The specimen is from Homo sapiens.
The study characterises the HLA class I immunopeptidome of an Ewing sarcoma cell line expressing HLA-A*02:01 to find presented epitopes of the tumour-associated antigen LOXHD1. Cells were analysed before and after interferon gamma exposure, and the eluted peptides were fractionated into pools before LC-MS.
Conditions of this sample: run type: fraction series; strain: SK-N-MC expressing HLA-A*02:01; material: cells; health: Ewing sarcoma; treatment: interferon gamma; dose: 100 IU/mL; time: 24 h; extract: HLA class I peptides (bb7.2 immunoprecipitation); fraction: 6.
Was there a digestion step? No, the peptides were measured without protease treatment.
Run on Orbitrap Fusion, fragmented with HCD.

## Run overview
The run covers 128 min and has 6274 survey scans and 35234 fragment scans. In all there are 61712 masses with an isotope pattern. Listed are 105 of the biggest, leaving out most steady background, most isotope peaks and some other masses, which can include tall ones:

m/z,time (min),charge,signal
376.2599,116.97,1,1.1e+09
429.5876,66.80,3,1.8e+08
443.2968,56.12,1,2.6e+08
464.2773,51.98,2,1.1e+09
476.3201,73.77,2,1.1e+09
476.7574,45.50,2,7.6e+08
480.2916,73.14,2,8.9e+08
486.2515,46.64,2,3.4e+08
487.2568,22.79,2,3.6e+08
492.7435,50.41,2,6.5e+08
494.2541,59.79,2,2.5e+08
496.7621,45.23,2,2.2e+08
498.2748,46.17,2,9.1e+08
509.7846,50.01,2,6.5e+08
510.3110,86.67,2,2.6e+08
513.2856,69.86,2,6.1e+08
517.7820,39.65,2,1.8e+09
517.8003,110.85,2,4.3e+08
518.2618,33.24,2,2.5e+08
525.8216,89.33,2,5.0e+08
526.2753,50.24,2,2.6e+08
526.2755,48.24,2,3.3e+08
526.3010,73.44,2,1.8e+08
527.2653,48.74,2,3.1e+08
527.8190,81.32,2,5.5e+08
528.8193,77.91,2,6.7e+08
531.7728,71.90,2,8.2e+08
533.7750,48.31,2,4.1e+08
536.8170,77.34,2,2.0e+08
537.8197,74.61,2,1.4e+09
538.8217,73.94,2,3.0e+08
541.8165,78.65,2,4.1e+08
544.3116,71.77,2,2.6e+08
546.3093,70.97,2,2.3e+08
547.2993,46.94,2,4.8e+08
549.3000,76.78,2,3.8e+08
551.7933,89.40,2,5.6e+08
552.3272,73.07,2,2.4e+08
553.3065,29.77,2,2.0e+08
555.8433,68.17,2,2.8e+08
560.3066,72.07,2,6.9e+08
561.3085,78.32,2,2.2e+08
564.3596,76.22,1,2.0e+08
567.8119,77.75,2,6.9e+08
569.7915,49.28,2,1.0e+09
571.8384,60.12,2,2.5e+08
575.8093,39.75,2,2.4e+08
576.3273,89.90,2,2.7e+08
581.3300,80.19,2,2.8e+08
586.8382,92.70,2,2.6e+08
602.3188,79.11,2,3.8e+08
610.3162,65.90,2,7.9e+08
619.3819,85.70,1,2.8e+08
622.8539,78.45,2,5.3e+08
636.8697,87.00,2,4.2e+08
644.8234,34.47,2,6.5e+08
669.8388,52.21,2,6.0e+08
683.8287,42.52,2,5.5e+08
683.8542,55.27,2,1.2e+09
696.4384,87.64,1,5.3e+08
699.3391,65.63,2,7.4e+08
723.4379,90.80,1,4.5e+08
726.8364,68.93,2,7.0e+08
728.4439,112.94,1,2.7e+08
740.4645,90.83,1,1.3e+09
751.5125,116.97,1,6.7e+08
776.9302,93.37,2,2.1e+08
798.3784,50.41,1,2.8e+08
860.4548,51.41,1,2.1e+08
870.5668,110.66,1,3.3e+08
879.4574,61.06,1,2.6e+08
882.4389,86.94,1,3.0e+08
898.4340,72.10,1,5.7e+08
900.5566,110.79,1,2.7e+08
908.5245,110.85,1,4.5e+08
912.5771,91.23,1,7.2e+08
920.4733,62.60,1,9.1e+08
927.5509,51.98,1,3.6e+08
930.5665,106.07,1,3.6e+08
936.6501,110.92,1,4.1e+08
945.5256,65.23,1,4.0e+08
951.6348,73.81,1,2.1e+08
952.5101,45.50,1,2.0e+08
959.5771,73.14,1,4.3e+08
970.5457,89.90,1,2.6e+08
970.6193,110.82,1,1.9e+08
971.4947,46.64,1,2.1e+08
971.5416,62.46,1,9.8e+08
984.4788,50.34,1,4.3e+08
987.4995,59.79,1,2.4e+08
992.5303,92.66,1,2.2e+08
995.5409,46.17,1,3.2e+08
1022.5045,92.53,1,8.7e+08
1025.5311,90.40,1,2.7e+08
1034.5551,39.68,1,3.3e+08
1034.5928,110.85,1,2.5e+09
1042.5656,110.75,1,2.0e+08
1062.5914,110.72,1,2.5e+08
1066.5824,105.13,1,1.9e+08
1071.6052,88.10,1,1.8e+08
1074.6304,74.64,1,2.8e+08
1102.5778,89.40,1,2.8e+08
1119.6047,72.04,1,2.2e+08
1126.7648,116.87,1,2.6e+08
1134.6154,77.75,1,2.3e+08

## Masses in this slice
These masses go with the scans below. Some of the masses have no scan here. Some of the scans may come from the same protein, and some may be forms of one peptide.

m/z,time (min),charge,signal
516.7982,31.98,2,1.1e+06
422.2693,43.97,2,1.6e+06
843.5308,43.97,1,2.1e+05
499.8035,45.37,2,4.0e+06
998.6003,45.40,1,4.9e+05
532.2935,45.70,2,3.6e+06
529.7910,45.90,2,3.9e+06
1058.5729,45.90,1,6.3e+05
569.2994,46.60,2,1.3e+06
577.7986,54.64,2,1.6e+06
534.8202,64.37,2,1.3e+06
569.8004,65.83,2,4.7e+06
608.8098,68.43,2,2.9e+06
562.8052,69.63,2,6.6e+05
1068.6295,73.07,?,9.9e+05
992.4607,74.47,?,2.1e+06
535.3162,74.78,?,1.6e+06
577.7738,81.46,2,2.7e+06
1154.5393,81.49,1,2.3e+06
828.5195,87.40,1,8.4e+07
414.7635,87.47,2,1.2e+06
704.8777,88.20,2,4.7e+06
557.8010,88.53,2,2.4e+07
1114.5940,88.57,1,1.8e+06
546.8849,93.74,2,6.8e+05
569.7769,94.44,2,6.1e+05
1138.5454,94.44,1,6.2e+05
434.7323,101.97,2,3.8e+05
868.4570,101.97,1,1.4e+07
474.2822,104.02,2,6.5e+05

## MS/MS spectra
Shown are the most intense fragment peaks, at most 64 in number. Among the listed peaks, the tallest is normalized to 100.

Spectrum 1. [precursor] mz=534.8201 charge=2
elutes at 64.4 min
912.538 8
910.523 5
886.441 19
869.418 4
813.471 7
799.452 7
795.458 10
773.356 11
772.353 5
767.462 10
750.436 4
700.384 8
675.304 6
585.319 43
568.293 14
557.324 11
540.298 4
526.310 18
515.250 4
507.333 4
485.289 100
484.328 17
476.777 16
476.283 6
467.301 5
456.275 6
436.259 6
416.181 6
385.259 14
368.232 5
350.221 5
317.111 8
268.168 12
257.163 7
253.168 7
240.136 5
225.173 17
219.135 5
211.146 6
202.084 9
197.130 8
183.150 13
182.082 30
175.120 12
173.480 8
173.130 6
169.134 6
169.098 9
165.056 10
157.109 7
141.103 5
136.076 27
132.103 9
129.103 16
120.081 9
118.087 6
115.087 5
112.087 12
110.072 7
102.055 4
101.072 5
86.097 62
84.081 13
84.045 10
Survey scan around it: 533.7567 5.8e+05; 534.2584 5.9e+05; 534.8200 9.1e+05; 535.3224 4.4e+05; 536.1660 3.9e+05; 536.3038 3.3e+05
Candidate peptides:
#1 RLWEPLRV (prob. 99%)
What each peak is: immonium L/I (86.097); b4 (585.319); p-NH3 2+ (526.310); y4 (484.328); b4-NH3 (568.293); immonium R-NH3 (112.087); a4 (557.324); b6 (795.458); immonium E-H2O (84.045); a6 (767.462); y7 (912.538); y6 (799.452); b2-NH3 (253.168); y2-NH3 (257.163); y1 (118.087); b7 2+ (476.283); b3 (456.275); y4-NH3 (467.301); immonium E (102.055)

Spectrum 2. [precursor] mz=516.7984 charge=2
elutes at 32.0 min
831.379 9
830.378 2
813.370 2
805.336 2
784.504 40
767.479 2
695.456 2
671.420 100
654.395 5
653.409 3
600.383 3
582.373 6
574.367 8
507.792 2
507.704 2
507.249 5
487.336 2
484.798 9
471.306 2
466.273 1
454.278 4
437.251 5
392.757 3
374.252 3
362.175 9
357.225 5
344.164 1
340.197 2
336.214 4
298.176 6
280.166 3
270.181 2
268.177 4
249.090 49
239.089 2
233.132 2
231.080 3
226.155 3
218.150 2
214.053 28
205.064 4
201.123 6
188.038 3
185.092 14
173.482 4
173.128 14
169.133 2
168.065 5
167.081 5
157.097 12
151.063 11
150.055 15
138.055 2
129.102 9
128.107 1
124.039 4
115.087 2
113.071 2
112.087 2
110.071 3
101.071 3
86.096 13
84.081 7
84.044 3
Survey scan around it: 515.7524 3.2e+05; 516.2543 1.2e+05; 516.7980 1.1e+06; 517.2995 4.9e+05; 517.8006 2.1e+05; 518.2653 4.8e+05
Candidate peptides:
#1 TM(ox)LPSIRKA (prob. 99%)
What each peak is: y6 (671.420); b2 (249.090); y7 (784.504); b2-CH4SO (185.092); immonium L/I (86.096); b3 (362.175); p-CH4SO 2+ (484.798); y5 (574.367); immonium K-NH3 (84.081); PSIRK internal (582.373); y2-NH3 (201.123); b3-CH4SO (298.176); y6-NH3 (654.395); y3-NH3 (357.225); PSIR internal (454.278); y6 2+ (336.214); y3 (374.252); y7 2+ (392.757); b2-H2O (231.080); y6-H2O (653.409); y2 (218.150); y4 (487.336); immonium R-NH3 (112.087); y7-NH3 (767.479); p-H2O 2+ (507.792); b3-H2O (344.164); y8 2+ (466.273)

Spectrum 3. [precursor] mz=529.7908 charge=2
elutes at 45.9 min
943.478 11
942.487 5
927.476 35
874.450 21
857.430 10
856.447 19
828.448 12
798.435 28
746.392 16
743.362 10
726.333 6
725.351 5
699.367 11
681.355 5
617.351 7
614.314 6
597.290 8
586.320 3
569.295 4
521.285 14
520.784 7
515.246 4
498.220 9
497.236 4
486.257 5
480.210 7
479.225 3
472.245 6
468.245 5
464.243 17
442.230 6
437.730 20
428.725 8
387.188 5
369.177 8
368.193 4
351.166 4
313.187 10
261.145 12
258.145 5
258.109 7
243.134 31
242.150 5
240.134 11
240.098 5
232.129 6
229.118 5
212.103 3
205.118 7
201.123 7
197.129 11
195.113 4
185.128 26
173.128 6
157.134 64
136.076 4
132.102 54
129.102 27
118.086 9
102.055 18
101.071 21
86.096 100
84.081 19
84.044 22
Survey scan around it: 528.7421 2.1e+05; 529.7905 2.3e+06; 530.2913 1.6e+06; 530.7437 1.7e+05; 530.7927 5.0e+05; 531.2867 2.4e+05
Candidate peptides:
#1 ALQEKEVEL (prob. 99%)
What each peak is: immonium L/I (86.096); a2 (157.134); y1 (132.102); b8 (927.476); y2-H2O (243.134); b7 (798.435); b2 (185.128); immonium E-H2O (84.044); immonium Q (101.071); y7 (874.450); y7 2+ (437.730); immonium K-NH3 (84.081); y7-H2O (856.447); immonium E (102.055); b8 2+ (464.243); y6 (746.392); y2 (261.145); EK-H2O internal (240.134); b6 (699.367); y7-NH3 (857.430); b3 (313.187); EKE-H2O internal (369.177); y7-H2O 2+ (428.725); y5 (617.351); p-H2O 2+ (520.784); EV-CO internal (201.123); QE internal (258.109); b4 (442.230); EKEV internal (486.257); EV internal (229.118); QE-H2O internal (240.098); EKE internal (387.188); EK internal (258.145); LQ internal (242.150); b6-H2O (681.355); QEKE internal (515.246)

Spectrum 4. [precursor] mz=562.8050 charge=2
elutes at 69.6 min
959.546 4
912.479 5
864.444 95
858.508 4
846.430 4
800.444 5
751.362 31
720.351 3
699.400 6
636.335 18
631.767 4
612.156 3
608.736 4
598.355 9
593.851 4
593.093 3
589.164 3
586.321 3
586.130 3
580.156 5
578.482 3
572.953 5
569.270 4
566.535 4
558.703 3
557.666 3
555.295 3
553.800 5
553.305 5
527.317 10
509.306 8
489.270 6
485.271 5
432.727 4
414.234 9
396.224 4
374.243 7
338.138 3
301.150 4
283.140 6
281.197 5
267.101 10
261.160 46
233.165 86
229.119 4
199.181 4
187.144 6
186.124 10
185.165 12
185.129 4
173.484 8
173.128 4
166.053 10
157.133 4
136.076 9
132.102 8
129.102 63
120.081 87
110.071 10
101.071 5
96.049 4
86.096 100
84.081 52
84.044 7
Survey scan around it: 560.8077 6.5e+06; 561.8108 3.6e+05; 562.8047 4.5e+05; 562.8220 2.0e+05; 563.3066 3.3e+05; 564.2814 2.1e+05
Candidate peptides:
#1 FILDGKLATM(ox) (prob. 99%)
What each peak is: immonium L/I (86.096); y8 (864.444); immonium F (120.081); a2 (233.165); immonium K-NH3 (84.081); b2 (261.160); y7 (751.362); y6 (636.335); GK internal (186.124); y1 (166.053); y2 (267.101); LDGK internal (414.234); b3 (374.243); b4 (489.270); p-H2O 2+ (553.800); LA-CO internal (157.133); b9 (959.546); DGK internal (301.150); LD internal (229.119); b8 (858.508); y8 2+ (432.727); LA internal (185.129); y3 (338.138)

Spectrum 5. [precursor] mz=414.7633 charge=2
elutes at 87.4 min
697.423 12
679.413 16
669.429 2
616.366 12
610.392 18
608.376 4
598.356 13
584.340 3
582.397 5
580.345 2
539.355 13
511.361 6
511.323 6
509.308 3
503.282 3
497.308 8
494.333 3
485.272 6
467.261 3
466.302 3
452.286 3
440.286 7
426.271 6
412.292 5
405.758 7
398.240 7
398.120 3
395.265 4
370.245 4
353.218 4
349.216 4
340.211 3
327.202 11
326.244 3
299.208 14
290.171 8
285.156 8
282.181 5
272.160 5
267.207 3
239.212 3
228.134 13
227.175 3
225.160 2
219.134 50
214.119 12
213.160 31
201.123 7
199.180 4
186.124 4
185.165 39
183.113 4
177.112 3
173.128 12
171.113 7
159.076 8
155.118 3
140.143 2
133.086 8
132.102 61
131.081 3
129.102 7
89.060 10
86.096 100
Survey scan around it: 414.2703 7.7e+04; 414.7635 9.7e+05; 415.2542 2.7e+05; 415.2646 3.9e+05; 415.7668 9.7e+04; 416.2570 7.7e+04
Candidate peptides:
#1 VLLGGVASL (prob. 98%)
What each peak is: immonium L/I (86.096); y1 (132.102); y2 (219.134); a2 (185.165); b2 (213.160); b7 (610.392); b8-H2O (679.413); y7-H2O (598.356); b6 (539.355); LGG internal (228.134); y7 (616.366); b8 (697.423); GGV internal (214.119); LGGV internal (327.202); GGVA internal (285.156); AS internal (159.076); y3 (290.171); b5 (440.286); LG internal (171.113); y2-H2O (201.123); p-H2O 2+ (405.758); y6-H2O (485.272); a6 (511.361); y3-H2O (272.160); a7 (582.397); a5 (412.292); LL-CO internal (199.180); AS-CO internal (131.081); b3 (326.244); y6 (503.282); LL internal (227.175); a8 (669.429)

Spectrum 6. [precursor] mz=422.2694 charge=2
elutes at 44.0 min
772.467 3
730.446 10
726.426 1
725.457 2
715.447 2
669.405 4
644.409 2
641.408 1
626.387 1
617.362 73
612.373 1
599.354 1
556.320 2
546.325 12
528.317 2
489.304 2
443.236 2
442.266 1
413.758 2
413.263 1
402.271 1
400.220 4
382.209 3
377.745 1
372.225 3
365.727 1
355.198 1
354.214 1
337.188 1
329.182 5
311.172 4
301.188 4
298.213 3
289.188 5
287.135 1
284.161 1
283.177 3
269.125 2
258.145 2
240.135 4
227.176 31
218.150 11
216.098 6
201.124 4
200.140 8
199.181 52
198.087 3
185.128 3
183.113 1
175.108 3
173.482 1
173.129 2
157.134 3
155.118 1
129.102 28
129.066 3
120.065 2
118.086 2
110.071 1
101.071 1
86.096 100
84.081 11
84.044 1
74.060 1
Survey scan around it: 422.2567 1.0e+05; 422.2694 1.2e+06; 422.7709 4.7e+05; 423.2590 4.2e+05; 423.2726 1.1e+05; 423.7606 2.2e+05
Candidate peptides:
#1 LLAGSLAKA (prob. 99%)
What each peak is: immonium L/I (86.096); y7 (617.362); a2 (199.181); b2 (227.176); y6 (546.325); y2 (218.150); immonium K-NH3 (84.081); y8 (730.446); y2-H2O (200.140); AGS internal (216.098); y3 (289.188); LAGS internal (329.182); GSL-H2O internal (240.135); y2-NH3 (201.124); LA-CO internal (157.134); b3 (298.213); AG internal (129.066); LA internal (185.128); AGS-H2O internal (198.087); GSL internal (258.145); y6-H2O (528.317); y5 (489.304); p-NH3 2+ (413.758); b8 2+ (377.745); y4 (402.271); y8 2+ (365.727); y7-H2O (599.354); b7 (626.387); p-H2O 2+ (413.263); AG-CO internal (101.071); b5 (442.266)

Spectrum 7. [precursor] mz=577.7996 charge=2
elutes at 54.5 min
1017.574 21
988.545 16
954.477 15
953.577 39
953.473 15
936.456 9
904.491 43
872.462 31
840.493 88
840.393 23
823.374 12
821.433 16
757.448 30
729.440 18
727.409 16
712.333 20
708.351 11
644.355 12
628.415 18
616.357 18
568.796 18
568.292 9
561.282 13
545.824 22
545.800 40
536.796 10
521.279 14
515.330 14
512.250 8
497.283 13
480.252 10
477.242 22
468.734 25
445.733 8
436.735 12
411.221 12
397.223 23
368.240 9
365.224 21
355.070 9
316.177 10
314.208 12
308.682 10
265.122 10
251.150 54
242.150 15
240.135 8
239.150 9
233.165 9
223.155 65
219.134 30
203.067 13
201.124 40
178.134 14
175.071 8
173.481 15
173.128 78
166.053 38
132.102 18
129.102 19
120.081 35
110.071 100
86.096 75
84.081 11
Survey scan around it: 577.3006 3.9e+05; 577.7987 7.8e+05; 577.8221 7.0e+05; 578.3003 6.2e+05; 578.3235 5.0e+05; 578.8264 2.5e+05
Candidate peptides:
#1 RM(ox)KEFLDSL (prob. 98%)
What each peak is: immonium L/I (86.096); p-CH4SO 2+ (545.800); y2-H2O (201.124); immonium F (120.081); b7-CH4SO (872.462); y2 (219.134); b7 2+ (468.734); y1 (132.102); p-H2O 2+ (568.796); b6 (821.433); b4-CH4SO (497.283); b4 (561.282); b5-CH4SO (644.355); b6 2+ (411.221); immonium K-NH3 (84.081); b5 (708.351); b3-CH4SO (368.240); b7 (936.456); b8 2+ (512.250)

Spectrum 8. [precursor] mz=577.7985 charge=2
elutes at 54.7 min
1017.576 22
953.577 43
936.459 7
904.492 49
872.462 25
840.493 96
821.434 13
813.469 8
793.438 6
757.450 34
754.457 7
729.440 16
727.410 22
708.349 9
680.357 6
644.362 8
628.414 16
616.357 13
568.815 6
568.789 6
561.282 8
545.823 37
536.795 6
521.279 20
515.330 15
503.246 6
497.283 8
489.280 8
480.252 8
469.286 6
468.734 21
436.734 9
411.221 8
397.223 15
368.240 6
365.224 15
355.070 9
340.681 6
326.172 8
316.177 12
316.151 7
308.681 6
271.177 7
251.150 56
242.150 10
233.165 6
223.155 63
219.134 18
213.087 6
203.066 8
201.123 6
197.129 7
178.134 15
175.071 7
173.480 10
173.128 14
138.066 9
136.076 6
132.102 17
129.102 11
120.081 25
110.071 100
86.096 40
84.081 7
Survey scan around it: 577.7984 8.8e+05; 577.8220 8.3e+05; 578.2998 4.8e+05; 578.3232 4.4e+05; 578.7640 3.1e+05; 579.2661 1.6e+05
Same precursor as scan 7 and at about the same time. Shared peaks include that scan's b4, b5, b6, b6 2+, b7, b7 2+, y1 and y2.
Candidate peptides:
#1 RM(ox)KEFLDSL (prob. 99%)
What each peak is: immonium L/I (86.096); b7-CH4SO (872.462); immonium F (120.081); b7 2+ (468.734); y2 (219.134); y1 (132.102); b6 (821.434); b5 (708.349); b6 2+ (411.221); b4-CH4SO (497.283); b4 (561.282); b7 (936.459); immonium K-NH3 (84.081); y3-H2O (316.151); p-H2O 2+ (568.789); y2-H2O (201.123); b3-CH4SO (368.240); a5 (680.357); b8-H2O 2+ (503.246); a6 (793.438)

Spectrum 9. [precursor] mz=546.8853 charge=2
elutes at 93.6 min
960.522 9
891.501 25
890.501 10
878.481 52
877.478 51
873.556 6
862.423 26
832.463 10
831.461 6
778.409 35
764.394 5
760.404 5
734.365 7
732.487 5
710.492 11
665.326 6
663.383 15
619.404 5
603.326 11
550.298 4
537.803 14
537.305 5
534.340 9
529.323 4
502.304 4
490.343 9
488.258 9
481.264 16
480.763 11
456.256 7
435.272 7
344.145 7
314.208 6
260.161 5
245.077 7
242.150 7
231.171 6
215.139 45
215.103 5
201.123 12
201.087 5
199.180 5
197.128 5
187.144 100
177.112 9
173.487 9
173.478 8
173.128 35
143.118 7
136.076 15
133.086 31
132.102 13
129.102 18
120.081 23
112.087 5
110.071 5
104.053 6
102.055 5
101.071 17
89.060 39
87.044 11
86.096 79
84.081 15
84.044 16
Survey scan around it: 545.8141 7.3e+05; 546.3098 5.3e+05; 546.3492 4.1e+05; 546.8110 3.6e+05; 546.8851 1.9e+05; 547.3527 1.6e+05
Candidate peptides:
#1 RLLLLPRVL (prob. 90%)
What each peak is: immonium L/I (86.096); y1 (132.102); y6 (710.492); y2 (231.171); immonium R-NH3 (112.087)
Further peaks fit a co-eluting peptide: TLVDEVFRI (2+), giving b2 (215.139); b3 (314.208); y3 (435.272); y4 (534.340); y5 (663.383); y6 (778.409); y7 (877.478)

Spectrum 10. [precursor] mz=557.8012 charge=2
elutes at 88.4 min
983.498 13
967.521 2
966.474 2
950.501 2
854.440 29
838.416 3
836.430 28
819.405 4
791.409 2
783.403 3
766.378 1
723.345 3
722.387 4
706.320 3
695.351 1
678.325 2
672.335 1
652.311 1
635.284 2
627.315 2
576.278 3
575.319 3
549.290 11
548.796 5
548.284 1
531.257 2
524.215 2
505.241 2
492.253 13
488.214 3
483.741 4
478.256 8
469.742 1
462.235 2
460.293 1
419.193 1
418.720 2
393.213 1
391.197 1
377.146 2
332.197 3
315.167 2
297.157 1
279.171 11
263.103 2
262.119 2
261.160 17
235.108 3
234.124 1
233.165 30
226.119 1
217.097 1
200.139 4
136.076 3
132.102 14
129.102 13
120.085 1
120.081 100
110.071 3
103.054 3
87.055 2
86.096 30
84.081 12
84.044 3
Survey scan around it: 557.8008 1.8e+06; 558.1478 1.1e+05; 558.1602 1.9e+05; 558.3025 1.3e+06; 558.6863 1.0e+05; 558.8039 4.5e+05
Candidate peptides:
#1 FLAKDFNFL (prob. 99%)
What each peak is: immonium F (120.081); a2 (233.165); immonium L/I (86.096); y7 (854.440); b7 (836.430); b2 (261.160); y1 (132.102); b8 2+ (492.253); b8 (983.498); immonium K-NH3 (84.081); p-NH3 2+ (549.290); y2 (279.171); p-H2O 2+ (548.796); b6 (722.387); AK internal (200.139); b8-NH3 2+ (483.741); b7-NH3 (819.405); y6 (783.403); b5 (575.319); DF-CO internal (235.108); b3 (332.197); FN internal (262.119); immonium N (87.055); AKD internal (315.167); DFN internal (377.146); DF internal (263.103); KDFN internal (505.241); AKDF internal (462.235); y8 (967.521); b7 2+ (418.720); b8-NH3 (966.474); y8-NH3 (950.501); DFNF internal (524.215); FN-CO internal (234.124); KDF internal (391.197); b4 (460.293); y3 (393.213); y6-NH3 (766.378)

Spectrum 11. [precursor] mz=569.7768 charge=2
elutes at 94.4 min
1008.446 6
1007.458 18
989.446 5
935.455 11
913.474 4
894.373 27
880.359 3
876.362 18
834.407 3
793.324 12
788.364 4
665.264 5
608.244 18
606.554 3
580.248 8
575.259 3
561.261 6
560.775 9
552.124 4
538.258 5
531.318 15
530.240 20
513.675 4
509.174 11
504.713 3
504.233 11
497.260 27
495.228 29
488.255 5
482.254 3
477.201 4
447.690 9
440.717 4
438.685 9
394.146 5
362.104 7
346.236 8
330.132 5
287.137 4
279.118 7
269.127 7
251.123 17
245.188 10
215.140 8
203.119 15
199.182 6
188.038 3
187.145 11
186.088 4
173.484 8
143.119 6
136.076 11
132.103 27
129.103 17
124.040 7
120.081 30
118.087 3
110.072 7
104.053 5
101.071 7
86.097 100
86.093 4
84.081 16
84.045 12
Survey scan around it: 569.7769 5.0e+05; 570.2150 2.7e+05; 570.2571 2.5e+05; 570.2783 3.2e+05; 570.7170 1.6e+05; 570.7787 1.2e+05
Candidate peptides:
#1 FMDDVGQTLL (prob. 99%)
What each peak is: immonium L/I (86.097); immonium F (120.081); y1 (132.103); b8 (894.373); b5 (608.244); b9 (1007.458); b8-H2O (876.362); a2 (251.123); y5 (531.318); immonium Q-NH3 (84.045); b7 (793.324); TL-CO internal (187.145); b4 (509.174); y2 (245.188); p-H2O 2+ (560.775); a5 (580.248); TL internal (215.140); y3 (346.236); immonium Q (101.071); b2 (279.118); GQT-H2O internal (269.127); MDD internal (362.104); b3 (394.146); b9-H2O (989.446); immonium M (104.053); b6 (665.264); DDV internal (330.132); GQ internal (186.088); GQT internal (287.137)

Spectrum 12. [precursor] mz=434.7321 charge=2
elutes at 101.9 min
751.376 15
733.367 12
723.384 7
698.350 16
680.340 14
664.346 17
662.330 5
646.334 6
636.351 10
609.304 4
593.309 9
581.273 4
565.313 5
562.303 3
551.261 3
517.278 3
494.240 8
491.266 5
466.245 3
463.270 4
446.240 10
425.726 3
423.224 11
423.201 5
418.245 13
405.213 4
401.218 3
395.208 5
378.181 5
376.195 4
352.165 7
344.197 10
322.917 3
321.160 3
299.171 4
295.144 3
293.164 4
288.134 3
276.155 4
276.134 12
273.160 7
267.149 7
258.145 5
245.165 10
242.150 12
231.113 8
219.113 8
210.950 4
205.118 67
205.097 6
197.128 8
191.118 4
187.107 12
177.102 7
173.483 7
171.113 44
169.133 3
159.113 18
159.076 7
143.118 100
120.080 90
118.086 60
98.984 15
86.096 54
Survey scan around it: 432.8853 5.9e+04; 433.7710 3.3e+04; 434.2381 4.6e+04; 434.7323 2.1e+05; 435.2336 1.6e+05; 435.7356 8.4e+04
Candidate peptides:
#1 GLAGFFASV (prob. 99%)
What each peak is: a2 (143.118); immonium F (120.080); y2 (205.118); y1 (118.086); immonium L/I (86.096); b2 (171.113); b7 (664.346); y7 (698.350); b8 (751.376); y7-H2O (680.340); a5 (418.245); AGF internal (276.134); y2-H2O (187.107); b8-H2O (733.367); b3 (242.150); y4 (423.224); a7 (636.351); b5 (446.240); b6 (593.309); FA internal (219.113); GFF internal (352.165); AS internal (159.076); GF-CO internal (177.102); FF-CO internal (267.149); a8 (723.384); GF internal (205.097); b7-H2O (646.334); y3-H2O (258.145); a6 (565.313); AGFF internal (423.201); y3 (276.155); FA-CO internal (191.118); y4-H2O (405.213); y6-H2O (609.304); b4 (299.171); FF internal (295.144); p-H2O 2+ (425.726)

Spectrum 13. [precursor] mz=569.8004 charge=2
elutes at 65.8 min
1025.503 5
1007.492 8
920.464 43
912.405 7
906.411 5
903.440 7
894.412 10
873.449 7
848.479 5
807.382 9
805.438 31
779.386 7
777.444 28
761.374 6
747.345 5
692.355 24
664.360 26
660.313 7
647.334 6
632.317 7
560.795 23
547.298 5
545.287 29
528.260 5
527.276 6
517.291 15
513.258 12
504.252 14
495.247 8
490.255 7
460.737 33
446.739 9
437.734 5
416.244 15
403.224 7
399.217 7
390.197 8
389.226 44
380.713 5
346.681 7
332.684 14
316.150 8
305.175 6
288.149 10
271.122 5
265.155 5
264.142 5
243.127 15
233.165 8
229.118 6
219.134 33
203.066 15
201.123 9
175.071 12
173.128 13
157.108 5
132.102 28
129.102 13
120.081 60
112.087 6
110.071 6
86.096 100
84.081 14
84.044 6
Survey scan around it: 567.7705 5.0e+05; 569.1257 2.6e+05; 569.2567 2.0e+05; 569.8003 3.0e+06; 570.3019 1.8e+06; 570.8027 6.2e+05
Against scan 8, the neutral mass is about 16.00 Da lighter. Recurring here: that scan's y1 and y2. Shifted by that mass, divided by the ion's charge: that scan's b4 to 545.287, b5 to 692.355, b6 to 805.438, b6 2+ to 403.224, b7 to 920.464.
Candidate peptides:
#1 RMKEFLDSL (prob. 99%)
What each peak is: immonium L/I (86.096); immonium F (120.081); b7 (920.464); y2 (219.134); b7 2+ (460.737); b6 (805.438); b4 (545.287); y1 (132.102); a6 (777.444); a5 (664.360); b5 (692.355); p-H2O 2+ (560.795); DS internal (203.066); a4 (517.291); b3 (416.244); b8 2+ (504.252); immonium K-NH3 (84.081); DS-CO internal (175.071); b2 (288.149); y2-H2O (201.123); y3-H2O (316.150); b8 (1007.492); b8-H2O 2+ (495.247); b5 2+ (346.681); b6 2+ (403.224); b7-NH3 (903.440); b3-NH3 (399.217); LD internal (229.118); immonium E-H2O (84.044); immonium R-NH3 (112.087); b4-H2O (527.276); b4-NH3 (528.260); b4-H2O 2+ (264.142); b2-NH3 (271.122)

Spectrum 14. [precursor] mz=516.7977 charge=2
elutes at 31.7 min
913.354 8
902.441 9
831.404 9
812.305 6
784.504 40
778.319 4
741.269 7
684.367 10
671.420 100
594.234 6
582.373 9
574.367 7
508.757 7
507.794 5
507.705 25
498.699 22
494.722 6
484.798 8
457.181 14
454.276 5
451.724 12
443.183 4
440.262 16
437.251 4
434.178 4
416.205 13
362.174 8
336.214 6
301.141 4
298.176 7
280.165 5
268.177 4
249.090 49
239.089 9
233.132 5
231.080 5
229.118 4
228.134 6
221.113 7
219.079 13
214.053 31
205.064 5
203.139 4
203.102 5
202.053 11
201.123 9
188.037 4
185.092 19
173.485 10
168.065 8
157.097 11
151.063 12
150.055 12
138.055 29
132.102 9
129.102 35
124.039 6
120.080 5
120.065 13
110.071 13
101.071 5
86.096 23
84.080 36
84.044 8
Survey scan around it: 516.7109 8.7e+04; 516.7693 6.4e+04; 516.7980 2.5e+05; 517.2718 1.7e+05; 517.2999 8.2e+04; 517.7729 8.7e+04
Same precursor as scan 2 and at about the same time. Recurring here: scan 2's b2, b3, y5, y6, y6 2+ and y7.
Candidate peptides:
#1 TM(ox)LPSIRKA (prob. 90%)
What each peak is: y6 (671.420); b2 (249.090); y7 (784.504); immonium K-NH3 (84.080); immonium L/I (86.096); b2-CH4SO (185.092); y2-NH3 (201.123); PSIRK internal (582.373); b3 (362.174); p-CH4SO 2+ (484.798); b3-CH4SO (298.176); y5 (574.367); y6 2+ (336.214); PSIR internal (454.276); p-H2O 2+ (507.794); b2-H2O (231.080)

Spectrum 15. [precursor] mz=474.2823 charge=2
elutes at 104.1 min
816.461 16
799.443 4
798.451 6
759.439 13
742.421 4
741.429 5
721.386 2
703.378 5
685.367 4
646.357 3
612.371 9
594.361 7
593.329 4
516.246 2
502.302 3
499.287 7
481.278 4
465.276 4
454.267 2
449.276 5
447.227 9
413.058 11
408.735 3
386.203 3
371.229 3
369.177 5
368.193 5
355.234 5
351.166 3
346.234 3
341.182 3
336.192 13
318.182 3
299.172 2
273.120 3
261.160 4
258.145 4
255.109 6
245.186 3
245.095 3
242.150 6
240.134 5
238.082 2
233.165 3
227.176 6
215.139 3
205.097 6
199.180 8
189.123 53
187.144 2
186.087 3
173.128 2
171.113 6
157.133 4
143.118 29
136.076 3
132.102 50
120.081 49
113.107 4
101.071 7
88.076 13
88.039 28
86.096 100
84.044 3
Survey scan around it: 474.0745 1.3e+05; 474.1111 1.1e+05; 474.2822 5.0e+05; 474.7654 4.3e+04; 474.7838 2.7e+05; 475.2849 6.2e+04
Candidate peptides:
#1 ILQGSLFGL (prob. 99%)
What each peak is: immonium L/I (86.096); y2 (189.123); y1 (132.102); immonium F (120.081); b8 (816.461); b7 (759.439); y3 (336.192); b6 (612.371); a2 (199.180); b5 (499.287); b6-H2O (594.361); immonium Q (101.071); b8-H2O (798.451); b2 (227.176); y2-H2O (171.113); QGS-H2O internal (255.109); FG internal (205.097); LQ internal (242.150); y4 (449.276); y7-H2O (703.378); b7-H2O (741.429); GSL-H2O internal (240.134); b3 (355.234); b5-H2O (481.278); y6 (593.329); LF internal (261.160); GSL internal (258.145); p-H2O 2+ (465.276); QG internal (186.087); LF-CO internal (233.165); y3-H2O (318.182); LQGS internal (386.203); immonium Q-NH3 (84.044); QGS internal (273.120); y7 (721.386); LQG internal (299.172)

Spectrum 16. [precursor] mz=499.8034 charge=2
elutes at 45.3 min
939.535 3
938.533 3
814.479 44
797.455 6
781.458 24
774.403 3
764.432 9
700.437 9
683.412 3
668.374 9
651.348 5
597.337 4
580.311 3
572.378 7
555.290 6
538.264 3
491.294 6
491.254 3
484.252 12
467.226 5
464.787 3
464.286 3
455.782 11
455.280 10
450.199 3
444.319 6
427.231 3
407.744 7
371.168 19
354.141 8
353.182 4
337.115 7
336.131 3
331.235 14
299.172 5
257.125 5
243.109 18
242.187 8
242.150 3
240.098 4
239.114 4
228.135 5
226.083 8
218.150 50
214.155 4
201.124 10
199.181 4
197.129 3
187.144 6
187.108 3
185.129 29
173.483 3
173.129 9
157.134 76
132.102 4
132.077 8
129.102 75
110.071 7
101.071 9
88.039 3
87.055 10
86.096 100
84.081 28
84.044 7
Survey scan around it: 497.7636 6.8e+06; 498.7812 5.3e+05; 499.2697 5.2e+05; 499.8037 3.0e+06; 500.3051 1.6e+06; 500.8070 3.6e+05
Candidate peptides:
#1 ALNQQILKA (prob. 99%)
What each peak is: immonium L/I (86.096); a2 (157.134); y2 (218.150); y7 (814.479); b2 (185.129); immonium K-NH3 (84.081); b7 (781.458); NQQ internal (371.168); NQ internal (243.109); y3 (331.235); LNQQ internal (484.252); immonium N (87.055); y2-NH3 (201.124); b8 2+ (455.280); b6 (668.374); immonium Q (101.071); b7-NH3 (764.432); y6 (700.437); LK internal (242.187); immonium Q-NH3 (84.044); y5 (572.378); y7 2+ (407.744); y4 (444.319); y7-NH3 (797.455); b5 (555.290); p-NH3 2+ (491.294); b6-NH3 (651.348); LN internal (228.135); b3 (299.172); QQ internal (257.125); QI-CO internal (214.155); y8 2+ iso1 (464.787); y8 2+ (464.286); QI internal (242.150); b4 (427.231); b5-NH3 (538.264); y6-NH3 (683.412)

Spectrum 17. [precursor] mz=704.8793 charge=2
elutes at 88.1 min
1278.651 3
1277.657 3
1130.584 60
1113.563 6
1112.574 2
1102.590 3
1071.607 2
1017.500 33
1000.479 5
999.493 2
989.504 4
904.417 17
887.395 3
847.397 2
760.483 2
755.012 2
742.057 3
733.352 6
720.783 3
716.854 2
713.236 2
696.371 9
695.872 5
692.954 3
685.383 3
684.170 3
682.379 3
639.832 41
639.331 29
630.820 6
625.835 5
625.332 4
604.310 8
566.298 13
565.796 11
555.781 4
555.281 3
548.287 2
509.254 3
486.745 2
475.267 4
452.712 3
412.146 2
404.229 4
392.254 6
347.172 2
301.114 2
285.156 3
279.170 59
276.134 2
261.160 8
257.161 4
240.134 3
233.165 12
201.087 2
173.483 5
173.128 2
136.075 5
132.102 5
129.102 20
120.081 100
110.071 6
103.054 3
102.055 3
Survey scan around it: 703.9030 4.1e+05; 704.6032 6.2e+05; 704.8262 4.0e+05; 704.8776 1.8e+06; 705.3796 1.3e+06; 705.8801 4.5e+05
Candidate peptides:
#1 KQFAEENGLLFL (prob. 99%)
What each peak is: immonium F (120.081); b10 (1130.584); y2 (279.170); b11 2+ iso1 (639.832); b9 (1017.500); b11 2+ (639.331); b8 (904.417); b10 2+ iso1 (566.298); b10 2+ (565.796); p-NH3 2+ (696.371); y2-H2O (261.160); b5 (604.310); b10-NH3 (1113.563); b6 (733.352); b11-NH3 2+ (630.820); y3 (392.254); b9-NH3 (1000.479); p-H2O 2+ (695.872); y1 (132.102); b3 (404.229); b2 (257.161); a9 (989.504); b4 (475.267); b2-NH3 (240.134); b9 2+ (509.254); a10 (1102.590); NGL internal (285.156); b8 2+ (452.712); immonium E (102.055); b11 iso1 (1278.651); b8-NH3 (887.395); b11 (1277.657); AE internal (201.087); b7 (847.397); b10-H2O (1112.574); b9-H2O (999.493); QF internal (276.134); QFA internal (347.172); ENG internal (301.114)

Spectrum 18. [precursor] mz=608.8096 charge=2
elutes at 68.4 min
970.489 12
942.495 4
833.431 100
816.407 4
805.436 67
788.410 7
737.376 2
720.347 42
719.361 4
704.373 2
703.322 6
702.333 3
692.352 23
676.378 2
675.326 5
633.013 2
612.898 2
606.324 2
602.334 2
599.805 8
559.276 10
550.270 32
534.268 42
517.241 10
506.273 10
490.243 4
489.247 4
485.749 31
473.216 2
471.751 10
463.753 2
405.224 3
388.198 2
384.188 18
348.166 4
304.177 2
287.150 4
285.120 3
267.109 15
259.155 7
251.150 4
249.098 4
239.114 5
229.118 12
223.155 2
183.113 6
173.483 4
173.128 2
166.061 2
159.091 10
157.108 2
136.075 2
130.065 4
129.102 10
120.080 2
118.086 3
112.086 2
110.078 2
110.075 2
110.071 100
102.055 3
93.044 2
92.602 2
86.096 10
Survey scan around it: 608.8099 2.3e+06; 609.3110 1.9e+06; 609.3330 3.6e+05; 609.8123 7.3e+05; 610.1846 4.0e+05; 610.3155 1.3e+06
Candidate peptides:
#1 RFTEWLHEV (prob. 99%)
What each peak is: immonium H (110.071); b6 (833.431); a6 (805.436); b5 (720.347); b4 (534.268); b8 2+ (550.270); b7 2+ (485.749); a5 (692.352); y3 (384.188); HE internal (267.109); y2-H2O (229.118); b7 (970.489); a4 (506.273); b4-NH3 (517.241); immonium W (159.091); immonium L/I (86.096); p-H2O 2+ (599.805); b5-NH3 (703.322); HE-CO internal (239.114); HE-H2O internal (249.098); LH internal (251.150); a7 (942.495); b6-NH3 (816.407); b2-NH3 (287.150); y1 (118.086); b3 (405.224); immonium E (102.055); b5-H2O (702.333); b3-NH3 (388.198); LH-CO internal (223.155); immonium R-NH3 (112.086); immonium F (120.080); b2 (304.177)

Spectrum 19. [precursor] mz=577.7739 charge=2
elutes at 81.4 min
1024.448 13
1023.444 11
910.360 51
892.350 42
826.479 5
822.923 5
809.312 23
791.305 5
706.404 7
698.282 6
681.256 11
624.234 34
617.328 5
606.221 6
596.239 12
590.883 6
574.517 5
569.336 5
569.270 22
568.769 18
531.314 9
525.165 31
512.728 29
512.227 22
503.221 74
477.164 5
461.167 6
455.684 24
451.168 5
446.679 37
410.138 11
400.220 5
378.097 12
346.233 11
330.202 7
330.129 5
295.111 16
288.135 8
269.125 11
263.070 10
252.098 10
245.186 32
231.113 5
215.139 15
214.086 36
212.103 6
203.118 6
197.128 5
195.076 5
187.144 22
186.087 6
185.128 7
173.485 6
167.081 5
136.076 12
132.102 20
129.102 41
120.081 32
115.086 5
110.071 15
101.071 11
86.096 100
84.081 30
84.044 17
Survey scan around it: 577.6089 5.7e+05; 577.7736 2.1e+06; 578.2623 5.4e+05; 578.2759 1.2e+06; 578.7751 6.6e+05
Relative to scan 11, the neutral mass is about 15.99 Da heavier. The peaks in common include that scan's y1, y2, y3 and y5. Shifted by that mass: that scan's b2 to 295.111, b3 to 410.138, b4 to 525.165, b5 to 624.234, b6 to 681.256.
Candidate peptides:
#1 FM(ox)DDVGQTLL (prob. 99%)
What each peak is: immonium L/I (86.096); b8 (910.360); b8-H2O (892.350); b5 (624.234); immonium F (120.081); y2 (245.186); b4 (525.165); b7 (809.312); TL-CO internal (187.144); p-H2O 2+ iso1 (569.270); y1 (132.102); p-H2O 2+ (568.769); immonium Q-NH3 (84.044); b2 (295.111); TL internal (215.139); b9 iso1 (1024.448); M(ox)DD internal (378.097); a5 (596.239); b3 (410.138); b9 (1023.444); immonium Q (101.071); y3 (346.233); b6 (681.256); M(ox)D internal (263.070); y5 (531.314); GQ internal (186.087); b4-CH4SO (461.167); b5-H2O (606.221); b7-H2O (791.305); b2-CH4SO (231.113); TL-H2O internal (197.128); DDV internal (330.129); M(ox)DDV internal (477.164); GQTL internal (400.220)

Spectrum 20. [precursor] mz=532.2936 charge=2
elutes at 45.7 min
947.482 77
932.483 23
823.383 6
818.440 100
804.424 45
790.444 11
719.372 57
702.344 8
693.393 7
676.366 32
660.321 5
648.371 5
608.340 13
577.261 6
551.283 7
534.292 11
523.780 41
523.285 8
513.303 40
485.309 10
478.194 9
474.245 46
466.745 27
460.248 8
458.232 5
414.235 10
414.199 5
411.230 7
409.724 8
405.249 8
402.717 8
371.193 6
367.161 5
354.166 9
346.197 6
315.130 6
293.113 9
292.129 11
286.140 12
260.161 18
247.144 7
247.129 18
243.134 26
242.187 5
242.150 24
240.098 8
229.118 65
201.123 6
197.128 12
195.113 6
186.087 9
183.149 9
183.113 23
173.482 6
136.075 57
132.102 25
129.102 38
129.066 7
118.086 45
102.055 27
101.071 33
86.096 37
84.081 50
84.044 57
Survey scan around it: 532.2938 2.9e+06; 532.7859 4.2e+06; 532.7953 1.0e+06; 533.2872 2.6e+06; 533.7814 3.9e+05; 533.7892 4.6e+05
Candidate peptides:
#1 KVGEVYQQL (prob. 99%)
What each peak is: immonium E-H2O (84.044); immonium Y (136.075); immonium K-NH3 (84.081); b7 (804.424); p-NH3 2+ (523.780); b5 (513.303); immonium L/I (86.096); immonium Q (101.071); b6 (676.366); immonium E (102.055); b8 2+ (466.745); y2-NH3 (243.134); y1 (132.102); y2-H2O (242.150); b8 (932.483); y2 (260.161); VGE internal (286.140); a5 (485.309); b4 (414.235); p-H2O 2+ (523.285); b7 2+ (402.717); y4 (551.283); y3-NH3 (371.193); b8-NH3 2+ (458.232); a6 (648.371)
Further peaks fit a co-eluting peptide: KIYEGQVEV (2+), giving y1 (118.086); b2 (242.187); y2 (247.129); y3 (346.197); b3 (405.249); b4 (534.292); y6 (660.321); b6 (719.372); b7 (818.440); y7 (823.383); b8 (947.482)

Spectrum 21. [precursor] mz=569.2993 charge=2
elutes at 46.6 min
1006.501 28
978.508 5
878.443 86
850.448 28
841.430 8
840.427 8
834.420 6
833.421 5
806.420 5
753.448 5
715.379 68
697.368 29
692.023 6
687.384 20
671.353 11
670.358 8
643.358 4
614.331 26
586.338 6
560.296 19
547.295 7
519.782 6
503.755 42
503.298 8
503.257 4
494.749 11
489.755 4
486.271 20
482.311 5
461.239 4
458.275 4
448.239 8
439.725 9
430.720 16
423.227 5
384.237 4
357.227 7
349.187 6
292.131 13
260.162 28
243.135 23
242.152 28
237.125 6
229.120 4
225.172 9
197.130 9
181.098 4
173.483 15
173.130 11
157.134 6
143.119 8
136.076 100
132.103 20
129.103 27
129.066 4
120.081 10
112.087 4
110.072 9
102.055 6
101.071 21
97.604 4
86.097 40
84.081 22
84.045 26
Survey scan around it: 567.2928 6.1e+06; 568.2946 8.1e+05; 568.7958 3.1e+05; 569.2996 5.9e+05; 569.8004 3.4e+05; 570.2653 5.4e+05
Candidate peptides:
#1 RISEQTYQL (prob. 99%)
What each peak is: immonium Y (136.076); b7 (878.443); b6 (715.379); b8 2+ (503.755); immonium L/I (86.097); b6-H2O (697.368); y2 (260.162); y2-H2O (242.152); b8 (1006.501); a7 (850.448); b5 (614.331); immonium E-H2O (84.045); y2-NH3 (243.135); immonium Q (101.071); b4 (486.271); y1 (132.103); a6 (687.384); p-H2O 2+ (560.296); b7-H2O 2+ (430.720); YQ internal (292.131); b8-H2O 2+ (494.749); b7 2+ (439.725); b3 (357.227); a5 (586.338); immonium E (102.055); b6-H2O 2+ (349.187); y3 (423.227); a8 (978.508); immonium R-NH3 (112.087); a4 (458.275)

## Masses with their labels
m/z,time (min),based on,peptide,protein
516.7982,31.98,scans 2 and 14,TM(ox)LPSIRKA,HECTD1
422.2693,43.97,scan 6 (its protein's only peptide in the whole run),LLAGSLAKA,GTF2H3 (rests on one peptide)
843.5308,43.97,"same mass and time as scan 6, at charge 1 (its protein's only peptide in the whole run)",LLAGSLAKA,GTF2H3 (rests on one peptide)
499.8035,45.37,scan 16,ALNQQILKA,RHPN2
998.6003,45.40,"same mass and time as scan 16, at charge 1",ALNQQILKA,RHPN2
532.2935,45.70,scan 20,KVGEVYQQL,RHPN2 (or a close relative)
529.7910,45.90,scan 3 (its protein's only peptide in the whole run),ALQEKEVEL,KCTD21 (rests on one peptide)
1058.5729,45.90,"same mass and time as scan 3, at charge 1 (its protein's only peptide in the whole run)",ALQEKEVEL,KCTD21 (rests on one peptide)
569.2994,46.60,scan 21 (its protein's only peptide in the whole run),RISEQTYQL,STXBP1 (rests on one peptide)
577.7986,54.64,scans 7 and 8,RM(ox)KEFLDSL,QRICH1
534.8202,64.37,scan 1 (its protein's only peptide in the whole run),RLWEPLRV,MRGPRF (rests on one peptide)
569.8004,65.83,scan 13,RMKEFLDSL,QRICH1
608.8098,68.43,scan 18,RFTEWLHEV,QRICH1
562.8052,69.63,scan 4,FILDGKLATM(ox),HECTD1
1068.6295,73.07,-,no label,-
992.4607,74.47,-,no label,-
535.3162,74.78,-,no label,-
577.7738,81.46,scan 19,FM(ox)DDVGQTLL,HECTD1
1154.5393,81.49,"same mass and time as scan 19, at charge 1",FM(ox)DDVGQTLL,HECTD1
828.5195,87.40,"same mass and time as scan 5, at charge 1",VLLGGVASL,CUTA
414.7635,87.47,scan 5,VLLGGVASL,CUTA
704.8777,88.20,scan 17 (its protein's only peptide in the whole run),KQFAEENGLLFL,RAB14 (rests on one peptide)
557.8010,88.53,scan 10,FLAKDFNFL,MX2
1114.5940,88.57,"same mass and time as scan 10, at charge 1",FLAKDFNFL,MX2
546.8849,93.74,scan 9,RLLLLPRVL,CUTA
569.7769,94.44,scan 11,FMDDVGQTLL,HECTD1
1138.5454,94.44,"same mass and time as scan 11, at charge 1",FMDDVGQTLL,HECTD1
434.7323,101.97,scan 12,GLAGFFASV,SLC29A1
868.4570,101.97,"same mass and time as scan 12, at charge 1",GLAGFFASV,SLC29A1
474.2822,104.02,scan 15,ILQGSLFGL,SLC29A1

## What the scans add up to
- Scans 2, 4, 11, 14 and 19: 3 peptides of E3 ubiquitin-protein ligase HECTD1 (HECTD1, Q9ULT8). These scans cover residues 391-400, 535-543 and 696-705 of its 2610 residues.
- Scans 5 and 9: 2 peptides of Protein CutA (CUTA, O60888). These scans cover residues 9-17 and 33-41 of its 179 residues.
- Scans 7, 8, 13 and 18: 2 peptides of Transcriptional regulator QRICH1 (QRICH1, Q2TAL8). These scans cover residues 26-34 and 576-584 of its 776 residues.
- Scans 12 and 15: 2 peptides of Equilibrative nucleoside transporter 1 (SLC29A1, Q99808). These scans cover residues 156-164 and 181-189 of its 456 residues.
- Scans 16 and 20: 2 peptides of Rhophilin-2 (RHPN2, Q8IUC4). These scans cover residues 42-50 and 316-324 of its 686 residues. 1 of the peptides could also come from a close relative.